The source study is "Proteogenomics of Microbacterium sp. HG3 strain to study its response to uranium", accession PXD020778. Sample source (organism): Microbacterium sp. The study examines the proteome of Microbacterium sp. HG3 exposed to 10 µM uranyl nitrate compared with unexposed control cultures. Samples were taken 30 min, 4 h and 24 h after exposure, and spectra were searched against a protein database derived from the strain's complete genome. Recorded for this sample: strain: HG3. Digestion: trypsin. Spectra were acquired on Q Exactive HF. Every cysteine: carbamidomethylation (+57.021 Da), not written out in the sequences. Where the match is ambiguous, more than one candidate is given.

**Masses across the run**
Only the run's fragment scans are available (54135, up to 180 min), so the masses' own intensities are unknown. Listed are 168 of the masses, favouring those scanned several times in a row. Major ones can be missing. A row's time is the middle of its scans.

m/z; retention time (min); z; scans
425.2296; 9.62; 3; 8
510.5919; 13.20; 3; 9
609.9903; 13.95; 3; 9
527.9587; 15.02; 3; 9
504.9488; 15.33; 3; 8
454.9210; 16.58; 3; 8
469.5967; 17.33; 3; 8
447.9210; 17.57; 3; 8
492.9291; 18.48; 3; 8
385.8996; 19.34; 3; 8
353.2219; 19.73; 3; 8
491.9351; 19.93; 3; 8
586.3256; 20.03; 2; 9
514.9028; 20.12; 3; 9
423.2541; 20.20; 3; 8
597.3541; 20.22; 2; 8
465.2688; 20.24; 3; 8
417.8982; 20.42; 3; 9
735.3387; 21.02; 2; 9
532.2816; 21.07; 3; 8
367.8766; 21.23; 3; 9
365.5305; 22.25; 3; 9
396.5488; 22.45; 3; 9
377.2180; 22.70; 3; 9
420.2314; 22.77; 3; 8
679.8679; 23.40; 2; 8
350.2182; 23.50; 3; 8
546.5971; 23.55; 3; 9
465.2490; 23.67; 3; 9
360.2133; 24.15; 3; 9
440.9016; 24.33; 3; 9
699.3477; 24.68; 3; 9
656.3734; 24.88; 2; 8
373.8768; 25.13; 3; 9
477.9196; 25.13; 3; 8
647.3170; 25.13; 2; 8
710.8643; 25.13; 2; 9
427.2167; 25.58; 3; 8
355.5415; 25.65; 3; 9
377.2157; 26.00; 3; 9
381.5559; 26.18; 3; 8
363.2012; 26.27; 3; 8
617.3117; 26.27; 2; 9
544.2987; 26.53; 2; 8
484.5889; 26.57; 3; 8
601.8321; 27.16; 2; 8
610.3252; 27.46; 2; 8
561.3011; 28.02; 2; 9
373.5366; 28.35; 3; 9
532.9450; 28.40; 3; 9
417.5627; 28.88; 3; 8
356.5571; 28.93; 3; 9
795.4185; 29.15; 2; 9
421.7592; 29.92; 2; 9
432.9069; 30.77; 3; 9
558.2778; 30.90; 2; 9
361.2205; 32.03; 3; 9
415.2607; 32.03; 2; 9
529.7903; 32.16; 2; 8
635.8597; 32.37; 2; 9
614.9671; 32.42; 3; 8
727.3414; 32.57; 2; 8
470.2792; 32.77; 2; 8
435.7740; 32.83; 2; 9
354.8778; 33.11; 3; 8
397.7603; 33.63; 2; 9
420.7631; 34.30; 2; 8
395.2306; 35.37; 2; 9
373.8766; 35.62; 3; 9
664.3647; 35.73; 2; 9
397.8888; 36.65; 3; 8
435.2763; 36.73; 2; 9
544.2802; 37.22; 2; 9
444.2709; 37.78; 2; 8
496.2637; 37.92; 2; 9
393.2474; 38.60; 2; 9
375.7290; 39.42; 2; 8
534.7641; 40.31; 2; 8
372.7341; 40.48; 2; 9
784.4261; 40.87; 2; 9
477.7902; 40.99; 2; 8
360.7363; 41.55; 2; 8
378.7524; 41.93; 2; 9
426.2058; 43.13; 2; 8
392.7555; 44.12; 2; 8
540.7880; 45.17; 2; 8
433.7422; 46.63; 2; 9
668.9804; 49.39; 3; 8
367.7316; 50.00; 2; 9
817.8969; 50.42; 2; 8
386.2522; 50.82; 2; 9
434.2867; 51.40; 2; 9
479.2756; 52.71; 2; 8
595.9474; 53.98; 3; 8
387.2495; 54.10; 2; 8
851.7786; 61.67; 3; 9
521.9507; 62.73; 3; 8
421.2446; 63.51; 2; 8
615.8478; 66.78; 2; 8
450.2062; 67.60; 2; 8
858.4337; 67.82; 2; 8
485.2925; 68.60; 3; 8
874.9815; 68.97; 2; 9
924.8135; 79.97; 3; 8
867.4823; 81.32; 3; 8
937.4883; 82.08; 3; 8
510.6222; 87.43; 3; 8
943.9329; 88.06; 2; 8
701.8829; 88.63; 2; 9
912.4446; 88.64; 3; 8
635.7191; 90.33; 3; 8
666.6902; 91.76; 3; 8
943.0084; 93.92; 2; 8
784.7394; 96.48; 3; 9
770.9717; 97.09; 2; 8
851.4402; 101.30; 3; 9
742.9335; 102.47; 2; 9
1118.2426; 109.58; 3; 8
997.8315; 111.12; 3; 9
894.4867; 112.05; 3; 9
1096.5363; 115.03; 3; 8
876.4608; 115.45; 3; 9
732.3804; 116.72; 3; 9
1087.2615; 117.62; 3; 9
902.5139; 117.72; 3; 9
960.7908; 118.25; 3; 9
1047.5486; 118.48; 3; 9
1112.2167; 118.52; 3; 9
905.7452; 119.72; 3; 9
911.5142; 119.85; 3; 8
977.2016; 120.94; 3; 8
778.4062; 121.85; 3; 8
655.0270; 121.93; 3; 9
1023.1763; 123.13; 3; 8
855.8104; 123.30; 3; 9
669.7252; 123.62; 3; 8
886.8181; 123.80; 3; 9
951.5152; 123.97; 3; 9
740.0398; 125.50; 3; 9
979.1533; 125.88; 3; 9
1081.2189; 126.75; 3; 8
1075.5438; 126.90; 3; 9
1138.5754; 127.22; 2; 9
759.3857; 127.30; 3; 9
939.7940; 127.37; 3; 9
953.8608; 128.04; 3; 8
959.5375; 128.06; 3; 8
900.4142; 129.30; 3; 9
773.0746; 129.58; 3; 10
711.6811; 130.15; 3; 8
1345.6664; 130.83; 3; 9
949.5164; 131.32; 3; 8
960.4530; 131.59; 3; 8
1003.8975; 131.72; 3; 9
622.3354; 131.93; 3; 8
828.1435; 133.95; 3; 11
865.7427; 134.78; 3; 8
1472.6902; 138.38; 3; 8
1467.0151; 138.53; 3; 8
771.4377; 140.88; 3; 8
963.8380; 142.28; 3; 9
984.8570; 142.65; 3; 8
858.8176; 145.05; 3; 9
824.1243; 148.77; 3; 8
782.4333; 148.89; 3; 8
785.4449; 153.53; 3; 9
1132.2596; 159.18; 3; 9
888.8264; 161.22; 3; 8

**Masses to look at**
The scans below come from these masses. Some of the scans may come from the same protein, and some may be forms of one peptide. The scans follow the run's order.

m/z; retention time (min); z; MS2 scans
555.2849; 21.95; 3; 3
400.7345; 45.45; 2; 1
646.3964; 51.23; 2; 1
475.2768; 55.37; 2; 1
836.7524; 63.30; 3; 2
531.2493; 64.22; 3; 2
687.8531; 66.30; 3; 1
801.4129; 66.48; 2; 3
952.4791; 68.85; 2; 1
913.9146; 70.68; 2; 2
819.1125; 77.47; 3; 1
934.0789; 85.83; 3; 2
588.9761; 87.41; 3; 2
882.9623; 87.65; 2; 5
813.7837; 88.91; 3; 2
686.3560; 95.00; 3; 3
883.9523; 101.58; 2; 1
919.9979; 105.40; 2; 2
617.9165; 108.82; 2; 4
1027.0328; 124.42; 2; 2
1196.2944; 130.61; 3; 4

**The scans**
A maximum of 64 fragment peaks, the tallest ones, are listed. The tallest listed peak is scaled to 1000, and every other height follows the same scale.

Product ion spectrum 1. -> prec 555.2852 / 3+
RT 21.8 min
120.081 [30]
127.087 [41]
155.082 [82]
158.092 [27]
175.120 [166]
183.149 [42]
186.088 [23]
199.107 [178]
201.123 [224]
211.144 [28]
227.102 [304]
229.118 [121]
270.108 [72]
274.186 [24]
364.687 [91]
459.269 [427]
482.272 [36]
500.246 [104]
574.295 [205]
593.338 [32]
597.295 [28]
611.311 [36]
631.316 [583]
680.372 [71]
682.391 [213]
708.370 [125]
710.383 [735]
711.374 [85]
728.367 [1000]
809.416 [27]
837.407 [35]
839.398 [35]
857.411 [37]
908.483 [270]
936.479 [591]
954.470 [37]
What each peak is:
175.120: y1 +R
274.186: y2 +V
459.269: y4 +GQ
574.295: y5 +D
631.316: y6 +G
728.367: y7 +P
364.687: y7²⁺
857.411: y8 +E
954.470: y9 +P
229.118: b2 +VE
500.246: b4 +DR
597.295: b5 +P
710.383: b6 +L
936.479: b8 +PE
158.092: y1-NH3
839.398: y8-H2O
201.123: a2
682.391: a6
908.483: a8
127.087: internal-PG-CO
155.082: internal-PG
183.149: internal-PL-CO
186.088: internal-GQ
199.107: internal-PE-CO
211.144: internal-PL
227.102: internal-PE
270.108: internal-PGD
482.272: internal-DRPL
Call: VEDRPLPEPGDGQVR
Reliability: confident

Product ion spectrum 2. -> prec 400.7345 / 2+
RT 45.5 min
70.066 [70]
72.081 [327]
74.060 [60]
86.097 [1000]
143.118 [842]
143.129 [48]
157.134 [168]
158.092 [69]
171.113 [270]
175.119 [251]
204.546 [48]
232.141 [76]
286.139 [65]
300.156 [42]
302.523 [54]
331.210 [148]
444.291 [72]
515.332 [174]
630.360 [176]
What each peak is:
175.119: y1 +R
232.141: y2 +G
331.210: y3 +V
444.291: y4 +L
515.332: y5 +A
630.360: y6 +D
171.113: b2 +GL
286.139: b3 +D
158.092: y1-NH3
143.118: a2
300.156: internal-LDA
72.081: V immonium
86.097: L/I immonium
Call: GLDALVGR
Reliability: confident

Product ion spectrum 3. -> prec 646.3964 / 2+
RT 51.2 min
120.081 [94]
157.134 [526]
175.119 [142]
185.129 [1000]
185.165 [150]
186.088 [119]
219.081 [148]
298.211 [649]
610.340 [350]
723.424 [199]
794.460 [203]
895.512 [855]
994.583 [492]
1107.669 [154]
What each peak is:
610.340: y5
723.424: y6 +I
794.460: y7 +A
895.512: y8 +T
994.583: y9 +V
1107.669: y10 +L
185.129: b2 +AI
298.211: b3 +L
157.134: a2
186.088: internal-NA
Call: AILVTAIHNARL
Reliability: confident

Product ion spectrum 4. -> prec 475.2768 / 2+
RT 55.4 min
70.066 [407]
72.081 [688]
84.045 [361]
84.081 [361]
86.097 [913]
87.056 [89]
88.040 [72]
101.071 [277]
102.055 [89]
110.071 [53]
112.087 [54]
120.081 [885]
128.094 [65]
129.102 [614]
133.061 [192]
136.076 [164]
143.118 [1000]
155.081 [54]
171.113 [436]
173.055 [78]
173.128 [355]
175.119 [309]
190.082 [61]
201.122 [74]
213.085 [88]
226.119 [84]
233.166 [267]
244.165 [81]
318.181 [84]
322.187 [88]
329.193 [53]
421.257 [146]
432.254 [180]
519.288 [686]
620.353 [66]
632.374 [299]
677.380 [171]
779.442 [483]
What each peak is:
175.119: y1 +R
432.254: y4 +IGS
519.288: y5 +S
632.374: y6 +L
779.442: y7 +F
171.113: b2 +AV
318.181: b3 +F
143.118: a2
173.128: internal-LS-CO
201.122: internal-LS
72.081: V immonium
86.097: L/I immonium
112.087: R-NH3 immonium
120.081: F immonium
Call: AVFLSIGSR
Reliability: confident

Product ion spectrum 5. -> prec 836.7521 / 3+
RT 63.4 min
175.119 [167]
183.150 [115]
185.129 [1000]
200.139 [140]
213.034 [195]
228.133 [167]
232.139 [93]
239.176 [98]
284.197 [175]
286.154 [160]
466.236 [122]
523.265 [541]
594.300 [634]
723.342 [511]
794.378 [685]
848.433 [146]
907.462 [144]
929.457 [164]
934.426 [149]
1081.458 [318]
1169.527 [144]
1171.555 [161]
What each peak is:
175.119: y1 +R
232.139: y2 +G
466.236: y4 +YA
523.265: y5 +G
594.300: y6 +A
723.342: y7 +E
794.378: y8 +A
907.462: y9 +L
1169.527: y11 +DM(ox)
185.129: b2 +IA
284.197: b3 +V
286.154: y3-NH3
934.426: y19-H2O²⁺
Call: IAVPNKGSLSETAADM(ox)LAEAGYAGR
Reliability: probable

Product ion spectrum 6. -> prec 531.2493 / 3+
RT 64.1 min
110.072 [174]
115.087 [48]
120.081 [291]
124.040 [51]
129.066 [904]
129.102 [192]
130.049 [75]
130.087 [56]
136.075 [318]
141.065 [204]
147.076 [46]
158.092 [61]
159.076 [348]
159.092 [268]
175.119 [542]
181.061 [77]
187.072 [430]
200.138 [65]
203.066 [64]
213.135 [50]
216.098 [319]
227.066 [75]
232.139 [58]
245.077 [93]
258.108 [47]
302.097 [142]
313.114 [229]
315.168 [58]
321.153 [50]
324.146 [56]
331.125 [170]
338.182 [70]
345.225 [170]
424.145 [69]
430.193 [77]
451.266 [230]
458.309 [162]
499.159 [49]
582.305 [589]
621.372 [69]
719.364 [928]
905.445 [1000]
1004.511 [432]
What each peak is:
175.119: y1 +R
338.182: y2 +Y
451.266: y3 +L
582.305: y4 +M
719.364: y5 +H
905.445: y6 +W
1004.511: y7 +V
129.066: b2 +AG
258.108: b3 +E
158.092: y1-NH3
321.153: y2-NH3
159.076: internal-GE-CO
187.072: internal-GE
203.066: internal-DS
216.098: internal-SQ
227.066: internal-ED-H2O
245.077: internal-ED
302.097: internal-GED
313.114: internal-DSQ-H2O
315.168: internal-SQV
324.146: internal-WH
331.125: internal-DSQ
430.193: internal-DSQV
110.072: H immonium
136.075: Y immonium
159.092: W immonium
Call: AGEDSQVWHMLYR
Reliability: confident

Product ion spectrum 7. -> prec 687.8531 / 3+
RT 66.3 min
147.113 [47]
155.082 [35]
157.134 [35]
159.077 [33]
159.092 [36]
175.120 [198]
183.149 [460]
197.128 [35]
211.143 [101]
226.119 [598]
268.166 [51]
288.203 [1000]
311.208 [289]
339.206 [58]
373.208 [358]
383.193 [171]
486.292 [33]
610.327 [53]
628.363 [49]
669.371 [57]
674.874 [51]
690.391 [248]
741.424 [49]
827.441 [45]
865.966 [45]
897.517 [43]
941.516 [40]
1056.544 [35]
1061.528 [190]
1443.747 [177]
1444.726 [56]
What each peak is: -
Call: no peptide assigned

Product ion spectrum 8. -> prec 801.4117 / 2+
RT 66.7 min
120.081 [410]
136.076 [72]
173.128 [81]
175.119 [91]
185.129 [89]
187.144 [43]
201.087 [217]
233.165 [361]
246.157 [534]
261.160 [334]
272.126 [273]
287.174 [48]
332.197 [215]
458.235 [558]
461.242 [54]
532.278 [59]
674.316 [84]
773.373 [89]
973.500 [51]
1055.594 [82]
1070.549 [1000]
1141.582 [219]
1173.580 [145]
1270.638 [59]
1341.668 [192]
What each peak is:
175.119: y1 +R
246.157: y2 +A
458.235: y4 +PD
674.316: y6 +TD
773.373: y7 +V
973.500: y9 +SI
1070.549: y10 +P
1141.582: y11 +A
1270.638: y12 +E
1341.668: y13 +A
261.160: b2 +FL
332.197: b3 +A
461.242: b4 +E
532.278: b5 +A
233.165: a2
185.129: internal-LA
201.087: internal-AE
272.126: internal-AEA
120.081: F immonium
Call: FLAEAPSIVTDPDAR
Reliability: confident

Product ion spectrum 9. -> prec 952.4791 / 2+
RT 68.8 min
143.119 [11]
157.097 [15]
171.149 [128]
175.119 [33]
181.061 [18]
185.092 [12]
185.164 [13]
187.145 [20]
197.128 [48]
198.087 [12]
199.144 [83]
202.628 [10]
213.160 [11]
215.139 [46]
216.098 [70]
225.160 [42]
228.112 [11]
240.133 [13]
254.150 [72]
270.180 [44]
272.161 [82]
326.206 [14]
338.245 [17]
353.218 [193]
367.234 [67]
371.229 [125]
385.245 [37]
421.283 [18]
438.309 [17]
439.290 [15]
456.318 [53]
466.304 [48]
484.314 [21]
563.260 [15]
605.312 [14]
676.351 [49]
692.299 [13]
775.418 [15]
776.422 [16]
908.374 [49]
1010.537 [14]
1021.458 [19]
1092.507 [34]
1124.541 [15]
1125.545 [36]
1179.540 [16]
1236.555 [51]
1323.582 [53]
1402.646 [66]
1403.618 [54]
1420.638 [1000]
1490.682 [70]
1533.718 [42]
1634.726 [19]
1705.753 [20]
What each peak is:
175.119: y1 +R
563.260: y4 +QME
692.299: y5 +E
908.374: y7 +SE
1021.458: y8 +L
1092.507: y9 +A
1179.540: y10 +S
1236.555: y11 +G
1323.582: y12 +S
1420.638: y13 +P
1533.718: y14 +L
157.097: b2 +VG
270.180: b3 +I
371.229: b4 +T
484.314: b5 +L
1403.618: y13-NH3
353.218: b4-H2O
466.304: b5-H2O
456.318: a5
185.092: internal-PS
187.145: internal-IT-CO
197.128: internal-IT-H2O
198.087: internal-GSA-H2O
215.139: internal-IT
216.098: internal-GSA
254.150: internal-GIT-H2O
272.161: internal-GIT
385.245: internal-GITL
Call: VGITLPSGSALSEEQMER
Reliability: confident
Likely also present: VVSQSDYDAYVASLEEK, charge 2, m/z 951.95; its peaks: b2 199.144, y5 605.312, y6 676.351, y7 775.418, y10 1124.541

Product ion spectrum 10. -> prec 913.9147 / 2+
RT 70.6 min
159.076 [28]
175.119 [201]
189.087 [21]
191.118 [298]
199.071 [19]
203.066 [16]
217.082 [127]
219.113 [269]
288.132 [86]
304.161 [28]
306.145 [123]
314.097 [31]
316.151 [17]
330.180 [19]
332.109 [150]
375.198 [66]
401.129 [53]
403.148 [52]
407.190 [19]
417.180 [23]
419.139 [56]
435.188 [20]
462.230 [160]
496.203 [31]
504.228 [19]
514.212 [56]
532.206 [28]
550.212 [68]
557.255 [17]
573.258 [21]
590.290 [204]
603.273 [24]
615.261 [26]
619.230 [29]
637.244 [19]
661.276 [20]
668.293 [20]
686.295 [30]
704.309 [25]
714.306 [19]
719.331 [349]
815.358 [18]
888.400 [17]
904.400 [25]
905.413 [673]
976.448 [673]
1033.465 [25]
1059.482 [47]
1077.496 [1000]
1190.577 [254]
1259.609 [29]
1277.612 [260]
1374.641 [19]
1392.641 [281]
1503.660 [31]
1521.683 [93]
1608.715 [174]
What each peak is:
175.119: y1 +R
304.161: y2 +E
375.198: y3 +A
462.230: y4 +S
590.290: y5 +Q
719.331: y6 +E
905.413: y7 +W
976.448: y8 +A
1077.496: y9 +T
1190.577: y10 +L
1277.612: y11 +S
1392.641: y12 +D
1521.683: y13 +E
1608.715: y14 +S
219.113: b2 +FA
306.145: b3 +S
435.188: b4 +E
550.212: b5 +D
637.244: b6 +S
573.258: y5-NH3
1059.482: y9-H2O
1259.609: y11-H2O
1503.660: y13-H2O
288.132: b3-H2O
417.180: b4-H2O
532.206: b5-H2O
619.230: b6-H2O
904.400: b9-H2O
191.118: a2
407.190: a4
159.076: internal-AS
189.087: internal-SE-CO
199.071: internal-SE-H2O
203.066: internal-DS
217.082: internal-SE
314.097: internal-SED-H2O
316.151: internal-DSL
332.109: internal-SED
403.148: internal-ASED
419.139: internal-SEDS
Call: FASEDSLTAWEQSAER
Reliability: confident

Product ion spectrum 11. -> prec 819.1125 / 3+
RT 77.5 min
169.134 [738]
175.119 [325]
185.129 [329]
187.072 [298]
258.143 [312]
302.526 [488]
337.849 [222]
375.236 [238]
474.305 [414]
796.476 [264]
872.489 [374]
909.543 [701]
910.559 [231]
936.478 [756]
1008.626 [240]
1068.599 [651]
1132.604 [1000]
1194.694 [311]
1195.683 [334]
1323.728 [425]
What each peak is:
175.119: y1 +R
375.236: y3 +SI
474.305: y4 +V
936.478: y8
1132.604: y10 +PV
185.129: b2 +AL
796.476: b8
909.543: b9 +L
1008.626: b10 +V
1194.694: b12 +AD
1323.728: b13 +E
872.489: y8-CH4SO
1068.599: y10-CH4SO
187.072: internal-AD
Call: ALASRPSLLVADEPVSM(ox)LDVSIR
Reliability: probable

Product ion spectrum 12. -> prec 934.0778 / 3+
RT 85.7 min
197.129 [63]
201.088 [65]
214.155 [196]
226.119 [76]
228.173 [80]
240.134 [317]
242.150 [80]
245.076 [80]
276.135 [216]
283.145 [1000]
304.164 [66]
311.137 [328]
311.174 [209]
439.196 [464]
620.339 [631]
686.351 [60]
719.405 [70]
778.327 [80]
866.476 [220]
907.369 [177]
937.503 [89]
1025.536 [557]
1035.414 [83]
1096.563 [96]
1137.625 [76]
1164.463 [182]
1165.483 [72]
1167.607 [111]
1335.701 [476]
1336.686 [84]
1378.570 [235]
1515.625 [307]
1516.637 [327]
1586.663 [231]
What each peak is:
304.164: y2 +ER
778.327: y6
907.369: y7 +E
1035.414: y8 +Q
1164.463: y9 +E
1378.570: y11 +DV
1515.625: y12 +H
1586.663: y13 +A
311.137: b2 +YF
439.196: b3 +Q
283.145: a2
201.088: internal-EA
214.155: internal-QL-CO
242.150: internal-QL
245.076: internal-DE
276.135: internal-FQ
1516.637: y12 iso1
Call: YFQLYDEAALAHDVEQESEEEER
Reliability: probable

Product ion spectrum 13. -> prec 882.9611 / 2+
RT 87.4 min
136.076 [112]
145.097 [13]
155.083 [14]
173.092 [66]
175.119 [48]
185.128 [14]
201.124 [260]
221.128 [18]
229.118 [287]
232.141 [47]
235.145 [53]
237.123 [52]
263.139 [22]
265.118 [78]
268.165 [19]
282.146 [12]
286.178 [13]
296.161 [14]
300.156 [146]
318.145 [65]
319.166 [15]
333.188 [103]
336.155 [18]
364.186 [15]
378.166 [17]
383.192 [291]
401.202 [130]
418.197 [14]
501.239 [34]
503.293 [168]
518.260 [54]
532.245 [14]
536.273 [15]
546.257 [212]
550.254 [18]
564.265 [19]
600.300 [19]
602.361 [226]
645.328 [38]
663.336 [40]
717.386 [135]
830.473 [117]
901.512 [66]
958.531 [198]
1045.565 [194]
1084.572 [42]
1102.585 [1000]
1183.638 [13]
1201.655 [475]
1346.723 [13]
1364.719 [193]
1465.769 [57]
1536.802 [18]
What each peak is:
175.119: y1 +R
232.141: y2 +G
333.188: y3 +T
503.293: y5 +GI
602.361: y6 +V
717.386: y7 +D
830.473: y8 +I
901.512: y9 +A
958.531: y10 +G
1045.565: y11 +S
1102.585: y12 +G
1201.655: y13 +V
1364.719: y14 +Y
1465.769: y15 +T
1536.802: y16 +A
229.118: b2 +DI
300.156: b3 +A
401.202: b4 +T
564.265: b5 +Y
663.336: b6 +V
1084.572: y12-H2O
1183.638: y13-H2O
282.146: b3-H2O
383.192: b4-H2O
546.257: b5-H2O
645.328: b6-H2O
201.124: a2
536.273: a5
145.097: internal-AT-CO
155.083: internal-AT-H2O
173.092: internal-AT
185.128: internal-IA
235.145: internal-YV-CO
237.123: internal-TY-CO
263.139: internal-YV
265.118: internal-TY
268.165: internal-IAT-H2O
286.178: internal-IAT
318.145: internal-ATY-H2O
336.155: internal-ATY
364.186: internal-TYV
136.076: Y immonium
Call: DIATYVGSGAIDVGITGR
Reliability: probable
Also possible: DIATYVGSGALDVGITGR (unlikely)
The I/L forms fit the peaks equally well.

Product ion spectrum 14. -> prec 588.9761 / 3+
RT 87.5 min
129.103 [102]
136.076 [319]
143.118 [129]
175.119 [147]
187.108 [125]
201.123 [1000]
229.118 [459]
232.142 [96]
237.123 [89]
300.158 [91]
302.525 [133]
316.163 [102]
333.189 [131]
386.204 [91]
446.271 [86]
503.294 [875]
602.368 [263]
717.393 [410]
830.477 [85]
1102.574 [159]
The same neutral mass as scan 13, at another charge and at about the same time. Recurring here: that scan's y1, y2, y3, y5, y6, y7, y8 and y12.
What each peak is:
175.119: y1 +R
232.142: y2 +G
333.189: y3 +T
446.271: y4 +I
503.294: y5 +G
602.368: y6 +V
717.393: y7 +D
830.477: y8 +I
1102.574: y12
229.118: b2 +DI
300.158: b3 +A
316.163: y3-NH3
201.123: a2
136.076: Y immonium
Call: DIATYVGSGAIDVGITGR
Reliability: probable
Also possible: DIATYVGSGALDVGITGR (unlikely)
The I/L forms fit the peaks equally well.

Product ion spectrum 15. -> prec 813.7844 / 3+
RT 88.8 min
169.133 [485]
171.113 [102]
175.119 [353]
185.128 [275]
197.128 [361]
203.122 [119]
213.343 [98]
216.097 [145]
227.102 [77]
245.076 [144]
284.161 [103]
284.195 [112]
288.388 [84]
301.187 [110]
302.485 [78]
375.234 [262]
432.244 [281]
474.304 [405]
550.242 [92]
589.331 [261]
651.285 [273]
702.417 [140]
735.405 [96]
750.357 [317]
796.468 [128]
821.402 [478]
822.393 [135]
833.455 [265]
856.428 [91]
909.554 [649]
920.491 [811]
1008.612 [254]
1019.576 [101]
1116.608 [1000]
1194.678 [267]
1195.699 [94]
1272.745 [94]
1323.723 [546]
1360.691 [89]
Compared with scan 11, the neutral mass is about 15.98 Da lighter. The peaks in common include that scan's b8, b9, b10, b12, b13, y1, y3 and y4. Moved by the same mass: scan 11's y8 to 920.491, y10 to 1116.608.
What each peak is:
175.119: y1 +R
375.234: y3 +SI
474.304: y4 +V
589.331: y5 +D
702.417: y6 +L
833.455: y7 +M
920.491: y8 +S
1116.608: y10 +PV
1360.691: y12 +DE
185.128: b2 +AL
796.468: b8
909.554: b9 +L
1008.612: b10 +V
1194.678: b12 +AD
1323.723: b13 +E
169.133: internal-PV-CO
171.113: internal-VA
197.128: internal-PV
227.102: internal-EP
245.076: internal-DE
284.161: internal-PVS
284.195: internal-LVA
Call: ALASRPSLLVADEPVSMLDVSIR
Reliability: confident

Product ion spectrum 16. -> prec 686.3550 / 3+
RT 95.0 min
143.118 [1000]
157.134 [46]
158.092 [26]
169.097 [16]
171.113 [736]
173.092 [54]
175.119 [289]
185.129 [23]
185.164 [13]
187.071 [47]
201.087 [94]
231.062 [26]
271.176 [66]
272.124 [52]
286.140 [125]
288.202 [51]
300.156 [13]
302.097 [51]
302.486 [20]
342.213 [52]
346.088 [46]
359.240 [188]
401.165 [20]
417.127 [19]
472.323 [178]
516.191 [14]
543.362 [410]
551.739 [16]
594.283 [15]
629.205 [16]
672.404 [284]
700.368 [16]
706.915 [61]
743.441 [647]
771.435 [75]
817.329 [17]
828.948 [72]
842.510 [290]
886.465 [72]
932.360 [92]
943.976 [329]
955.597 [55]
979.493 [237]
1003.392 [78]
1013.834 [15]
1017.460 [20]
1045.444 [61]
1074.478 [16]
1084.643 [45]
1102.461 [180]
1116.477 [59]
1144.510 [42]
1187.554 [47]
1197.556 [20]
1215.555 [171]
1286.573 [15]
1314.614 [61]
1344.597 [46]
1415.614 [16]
What each peak is:
175.119: y1 +R
288.202: y2 +L
359.240: y3 +A
472.323: y4 +I
543.362: y5 +A
672.404: y6 +E
743.441: y7 +A
842.510: y8 +V
955.597: y9 +L
1084.643: y10 +E
706.915: y13²⁺ +TAR
771.435: y14²⁺ +E
828.948: y15²⁺ +D
886.465: y16²⁺ +D
943.976: y17²⁺ +D
979.493: y18²⁺ +A
171.113: b2 +VA
286.140: b3 +D
401.165: b4 +D
516.191: b5 +D
817.329: b8 +ETA
1102.461: b10 +RE
551.739: b10²⁺
1215.555: b11 +L
1314.614: b12 +V
158.092: y1-NH3
271.176: y2-NH3
342.213: y3-NH3
143.118: a2
1187.554: a11
157.134: internal-AI-CO
173.092: internal-TA
185.129: internal-AI
187.071: internal-AD
201.087: internal-AE
231.062: internal-DD
272.124: internal-AEA
300.156: internal-VAE
302.097: internal-ADD
346.088: internal-DDD
417.127: internal-ADDD
Call: VADDDETARELVAEAIALR
Reliability: confident

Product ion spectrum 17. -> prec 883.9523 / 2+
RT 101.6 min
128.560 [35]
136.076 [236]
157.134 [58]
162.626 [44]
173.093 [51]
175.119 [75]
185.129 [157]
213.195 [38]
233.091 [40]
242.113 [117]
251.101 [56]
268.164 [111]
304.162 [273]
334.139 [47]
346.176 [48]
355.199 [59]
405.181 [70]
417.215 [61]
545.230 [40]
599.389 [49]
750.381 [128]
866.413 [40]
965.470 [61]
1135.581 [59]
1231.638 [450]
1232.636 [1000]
What each peak is:
175.119: y1 +R
304.162: y2 +E
750.381: y6
1231.638: y11
185.129: b2 +IA
268.164: b3-H2O
355.199: b4-H2O
157.134: a2
173.093: internal-AT
233.091: internal-SY-H2O
251.101: internal-SY
334.139: internal-DAF
405.181: internal-SYPG
136.076: Y immonium
Call: IATSYPGLVDAFLDER
Reliability: probable

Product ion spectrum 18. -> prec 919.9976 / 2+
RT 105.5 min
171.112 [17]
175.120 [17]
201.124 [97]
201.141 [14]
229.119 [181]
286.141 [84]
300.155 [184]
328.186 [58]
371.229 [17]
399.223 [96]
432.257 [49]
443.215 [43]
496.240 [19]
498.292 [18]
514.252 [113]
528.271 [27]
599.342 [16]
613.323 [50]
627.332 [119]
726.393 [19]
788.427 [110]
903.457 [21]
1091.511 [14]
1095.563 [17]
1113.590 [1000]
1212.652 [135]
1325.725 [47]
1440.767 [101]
What each peak is:
175.120: y1 +R
432.257: y4 +SAV
788.427: y8
903.457: y9 +D
1113.590: y11 +PL
1212.652: y12 +V
1325.725: y13 +L
1440.767: y14 +D
229.119: b2 +DI
300.155: b3 +A
399.223: b4 +V
514.252: b5 +D
627.332: b6 +L
726.393: b7 +V
1095.563: y11-H2O
496.240: b5-H2O
201.124: a2
371.229: a4
599.342: a6
171.112: internal-AV
286.141: internal-AVD
328.186: internal-VDL
Call: DIAVDLVPLDGAVESAVR
Reliability: confident

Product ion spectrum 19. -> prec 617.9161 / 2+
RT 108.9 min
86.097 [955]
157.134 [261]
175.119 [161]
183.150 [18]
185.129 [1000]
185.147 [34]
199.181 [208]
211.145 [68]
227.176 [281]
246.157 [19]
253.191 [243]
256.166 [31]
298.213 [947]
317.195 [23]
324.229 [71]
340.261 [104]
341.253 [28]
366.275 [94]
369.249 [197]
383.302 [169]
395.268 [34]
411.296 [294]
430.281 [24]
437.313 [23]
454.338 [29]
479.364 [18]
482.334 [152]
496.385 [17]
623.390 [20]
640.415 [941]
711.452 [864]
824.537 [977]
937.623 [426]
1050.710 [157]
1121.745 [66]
What each peak is:
175.119: y1 +R
246.157: y2 +A
317.195: y3 +A
430.281: y4 +L
640.415: y6 +PL
711.452: y7 +A
824.537: y8 +L
937.623: y9 +L
1050.710: y10 +L
1121.745: y11 +A
185.129: b2 +IA
298.213: b3 +L
411.296: b4 +L
623.390: y6-NH3
157.134: a2
383.302: a4
183.150: internal-PL-CO
199.181: internal-LL-CO
211.145: internal-PL
227.176: internal-LL
256.166: internal-LAA
324.229: internal-PLL
340.261: internal-LLL
369.249: internal-LLAA
395.268: internal-LLAP
86.097: L/I immonium
Call: IALLLAPLLAAR
Reliability: confident

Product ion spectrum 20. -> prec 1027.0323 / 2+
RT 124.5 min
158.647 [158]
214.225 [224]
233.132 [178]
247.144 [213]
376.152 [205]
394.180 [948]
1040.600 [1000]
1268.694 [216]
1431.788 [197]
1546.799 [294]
What each peak is:
1040.600: y10
1431.788: y13 +YDL
1546.799: y14 +D
247.144: b2 +FV
394.180: b3 +M(ox)
376.152: internal-M(ox)ID
Call: FVM(ox)IDYDLPVALLDDAVK
Reliability: probable

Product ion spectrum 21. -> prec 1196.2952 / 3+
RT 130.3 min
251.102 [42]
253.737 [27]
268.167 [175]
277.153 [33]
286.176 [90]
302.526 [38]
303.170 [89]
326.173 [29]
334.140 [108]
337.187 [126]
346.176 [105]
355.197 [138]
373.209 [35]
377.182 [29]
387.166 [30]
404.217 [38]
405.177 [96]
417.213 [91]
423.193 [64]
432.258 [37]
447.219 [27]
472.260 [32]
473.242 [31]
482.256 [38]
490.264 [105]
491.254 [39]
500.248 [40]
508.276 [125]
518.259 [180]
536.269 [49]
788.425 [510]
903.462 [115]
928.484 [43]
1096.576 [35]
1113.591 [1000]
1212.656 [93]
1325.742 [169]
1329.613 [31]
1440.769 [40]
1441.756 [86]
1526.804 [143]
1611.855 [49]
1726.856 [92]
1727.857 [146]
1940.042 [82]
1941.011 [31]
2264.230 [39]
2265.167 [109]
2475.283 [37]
Relative to scan 18, the neutral mass is about 1747.88 Da heavier. Shared peaks include that scan's y4, y8, y9, y11, y12, y13 and y14.
What each peak is:
432.258: y4
788.425: y8
903.462: y9 +D
1113.591: y11 +PL
1212.656: y12 +V
1325.742: y13 +L
1440.769: y14 +D
286.176: b3 +IAT
373.209: b4 +S
536.269: b5 +Y
268.167: b3-H2O
355.197: b4-H2O
518.259: b5-H2O
508.276: a5
251.102: internal-SY
326.173: internal-PLD
334.140: internal-DAF
405.177: internal-SYPG
Call: IATSYPGLVDAFLDERDIAVDLVPLDGAVESAVR
Reliability: probable

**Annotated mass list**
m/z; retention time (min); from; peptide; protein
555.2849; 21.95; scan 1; VEDRPLPEPGDGQVR; -
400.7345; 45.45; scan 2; GLDALVGR; -
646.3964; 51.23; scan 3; AILVTAIHNARL; hisG
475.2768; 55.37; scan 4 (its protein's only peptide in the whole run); AVFLSIGSR; NAD(P)-dependent alcohol dehydrogenase (A0AAD3X2S2) (rests on one peptide)
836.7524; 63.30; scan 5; IAVPNKGSLSETAADM(ox)LAEAGYAGR; hisG
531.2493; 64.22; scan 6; AGEDSQVWHMLYR; Antibiotic biosynthesis monooxygenase (A0AAJ6APW4)
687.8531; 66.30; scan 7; unassigned; -
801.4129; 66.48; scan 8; FLAEAPSIVTDPDAR; -
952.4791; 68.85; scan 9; VGITLPSGSALSEEQMER; -
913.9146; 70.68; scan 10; FASEDSLTAWEQSAER; Antibiotic biosynthesis monooxygenase (A0AAJ6APW4)
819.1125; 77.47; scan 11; ALASRPSLLVADEPVSM(ox)LDVSIR; ABC transporter ATP-binding protein (A0AAD3X0D9)
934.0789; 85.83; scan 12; YFQLYDEAALAHDVEQESEEEER; -
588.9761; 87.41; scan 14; DIATYVGSGAIDVGITGR; hisG
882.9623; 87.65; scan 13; DIATYVGSGAIDVGITGR; hisG
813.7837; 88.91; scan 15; ALASRPSLLVADEPVSMLDVSIR; ABC transporter ATP-binding protein (A0AAD3X0D9)
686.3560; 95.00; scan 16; VADDDETARELVAEAIALR; -
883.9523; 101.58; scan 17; IATSYPGLVDAFLDER; hisG
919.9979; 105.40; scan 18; DIAVDLVPLDGAVESAVR; hisG
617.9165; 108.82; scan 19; IALLLAPLLAAR; -
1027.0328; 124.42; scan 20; FVM(ox)IDYDLPVALLDDAVK; hisG
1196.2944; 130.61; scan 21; IATSYPGLVDAFLDERDIAVDLVPLDGAVESAVR; hisG

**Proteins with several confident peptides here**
- Scans 3, 5, 13, 14, 17, 18, 20 and 21: 7 peptides of ATP phosphoribosyltransferase (hisG, A0A4Y4B9A8, Microbacterium maritypicum). These scans cover residues 4-28, 52-69, 113-146, 208-225 and 269-280 of its 280 residues.
- Scans 6 and 10: 2 peptides of Antibiotic biosynthesis monooxygenase (PWF71_15130, A0AAJ6APW4, Microbacterium maritypicum). These scans cover residues 46-74 of its 194 residues.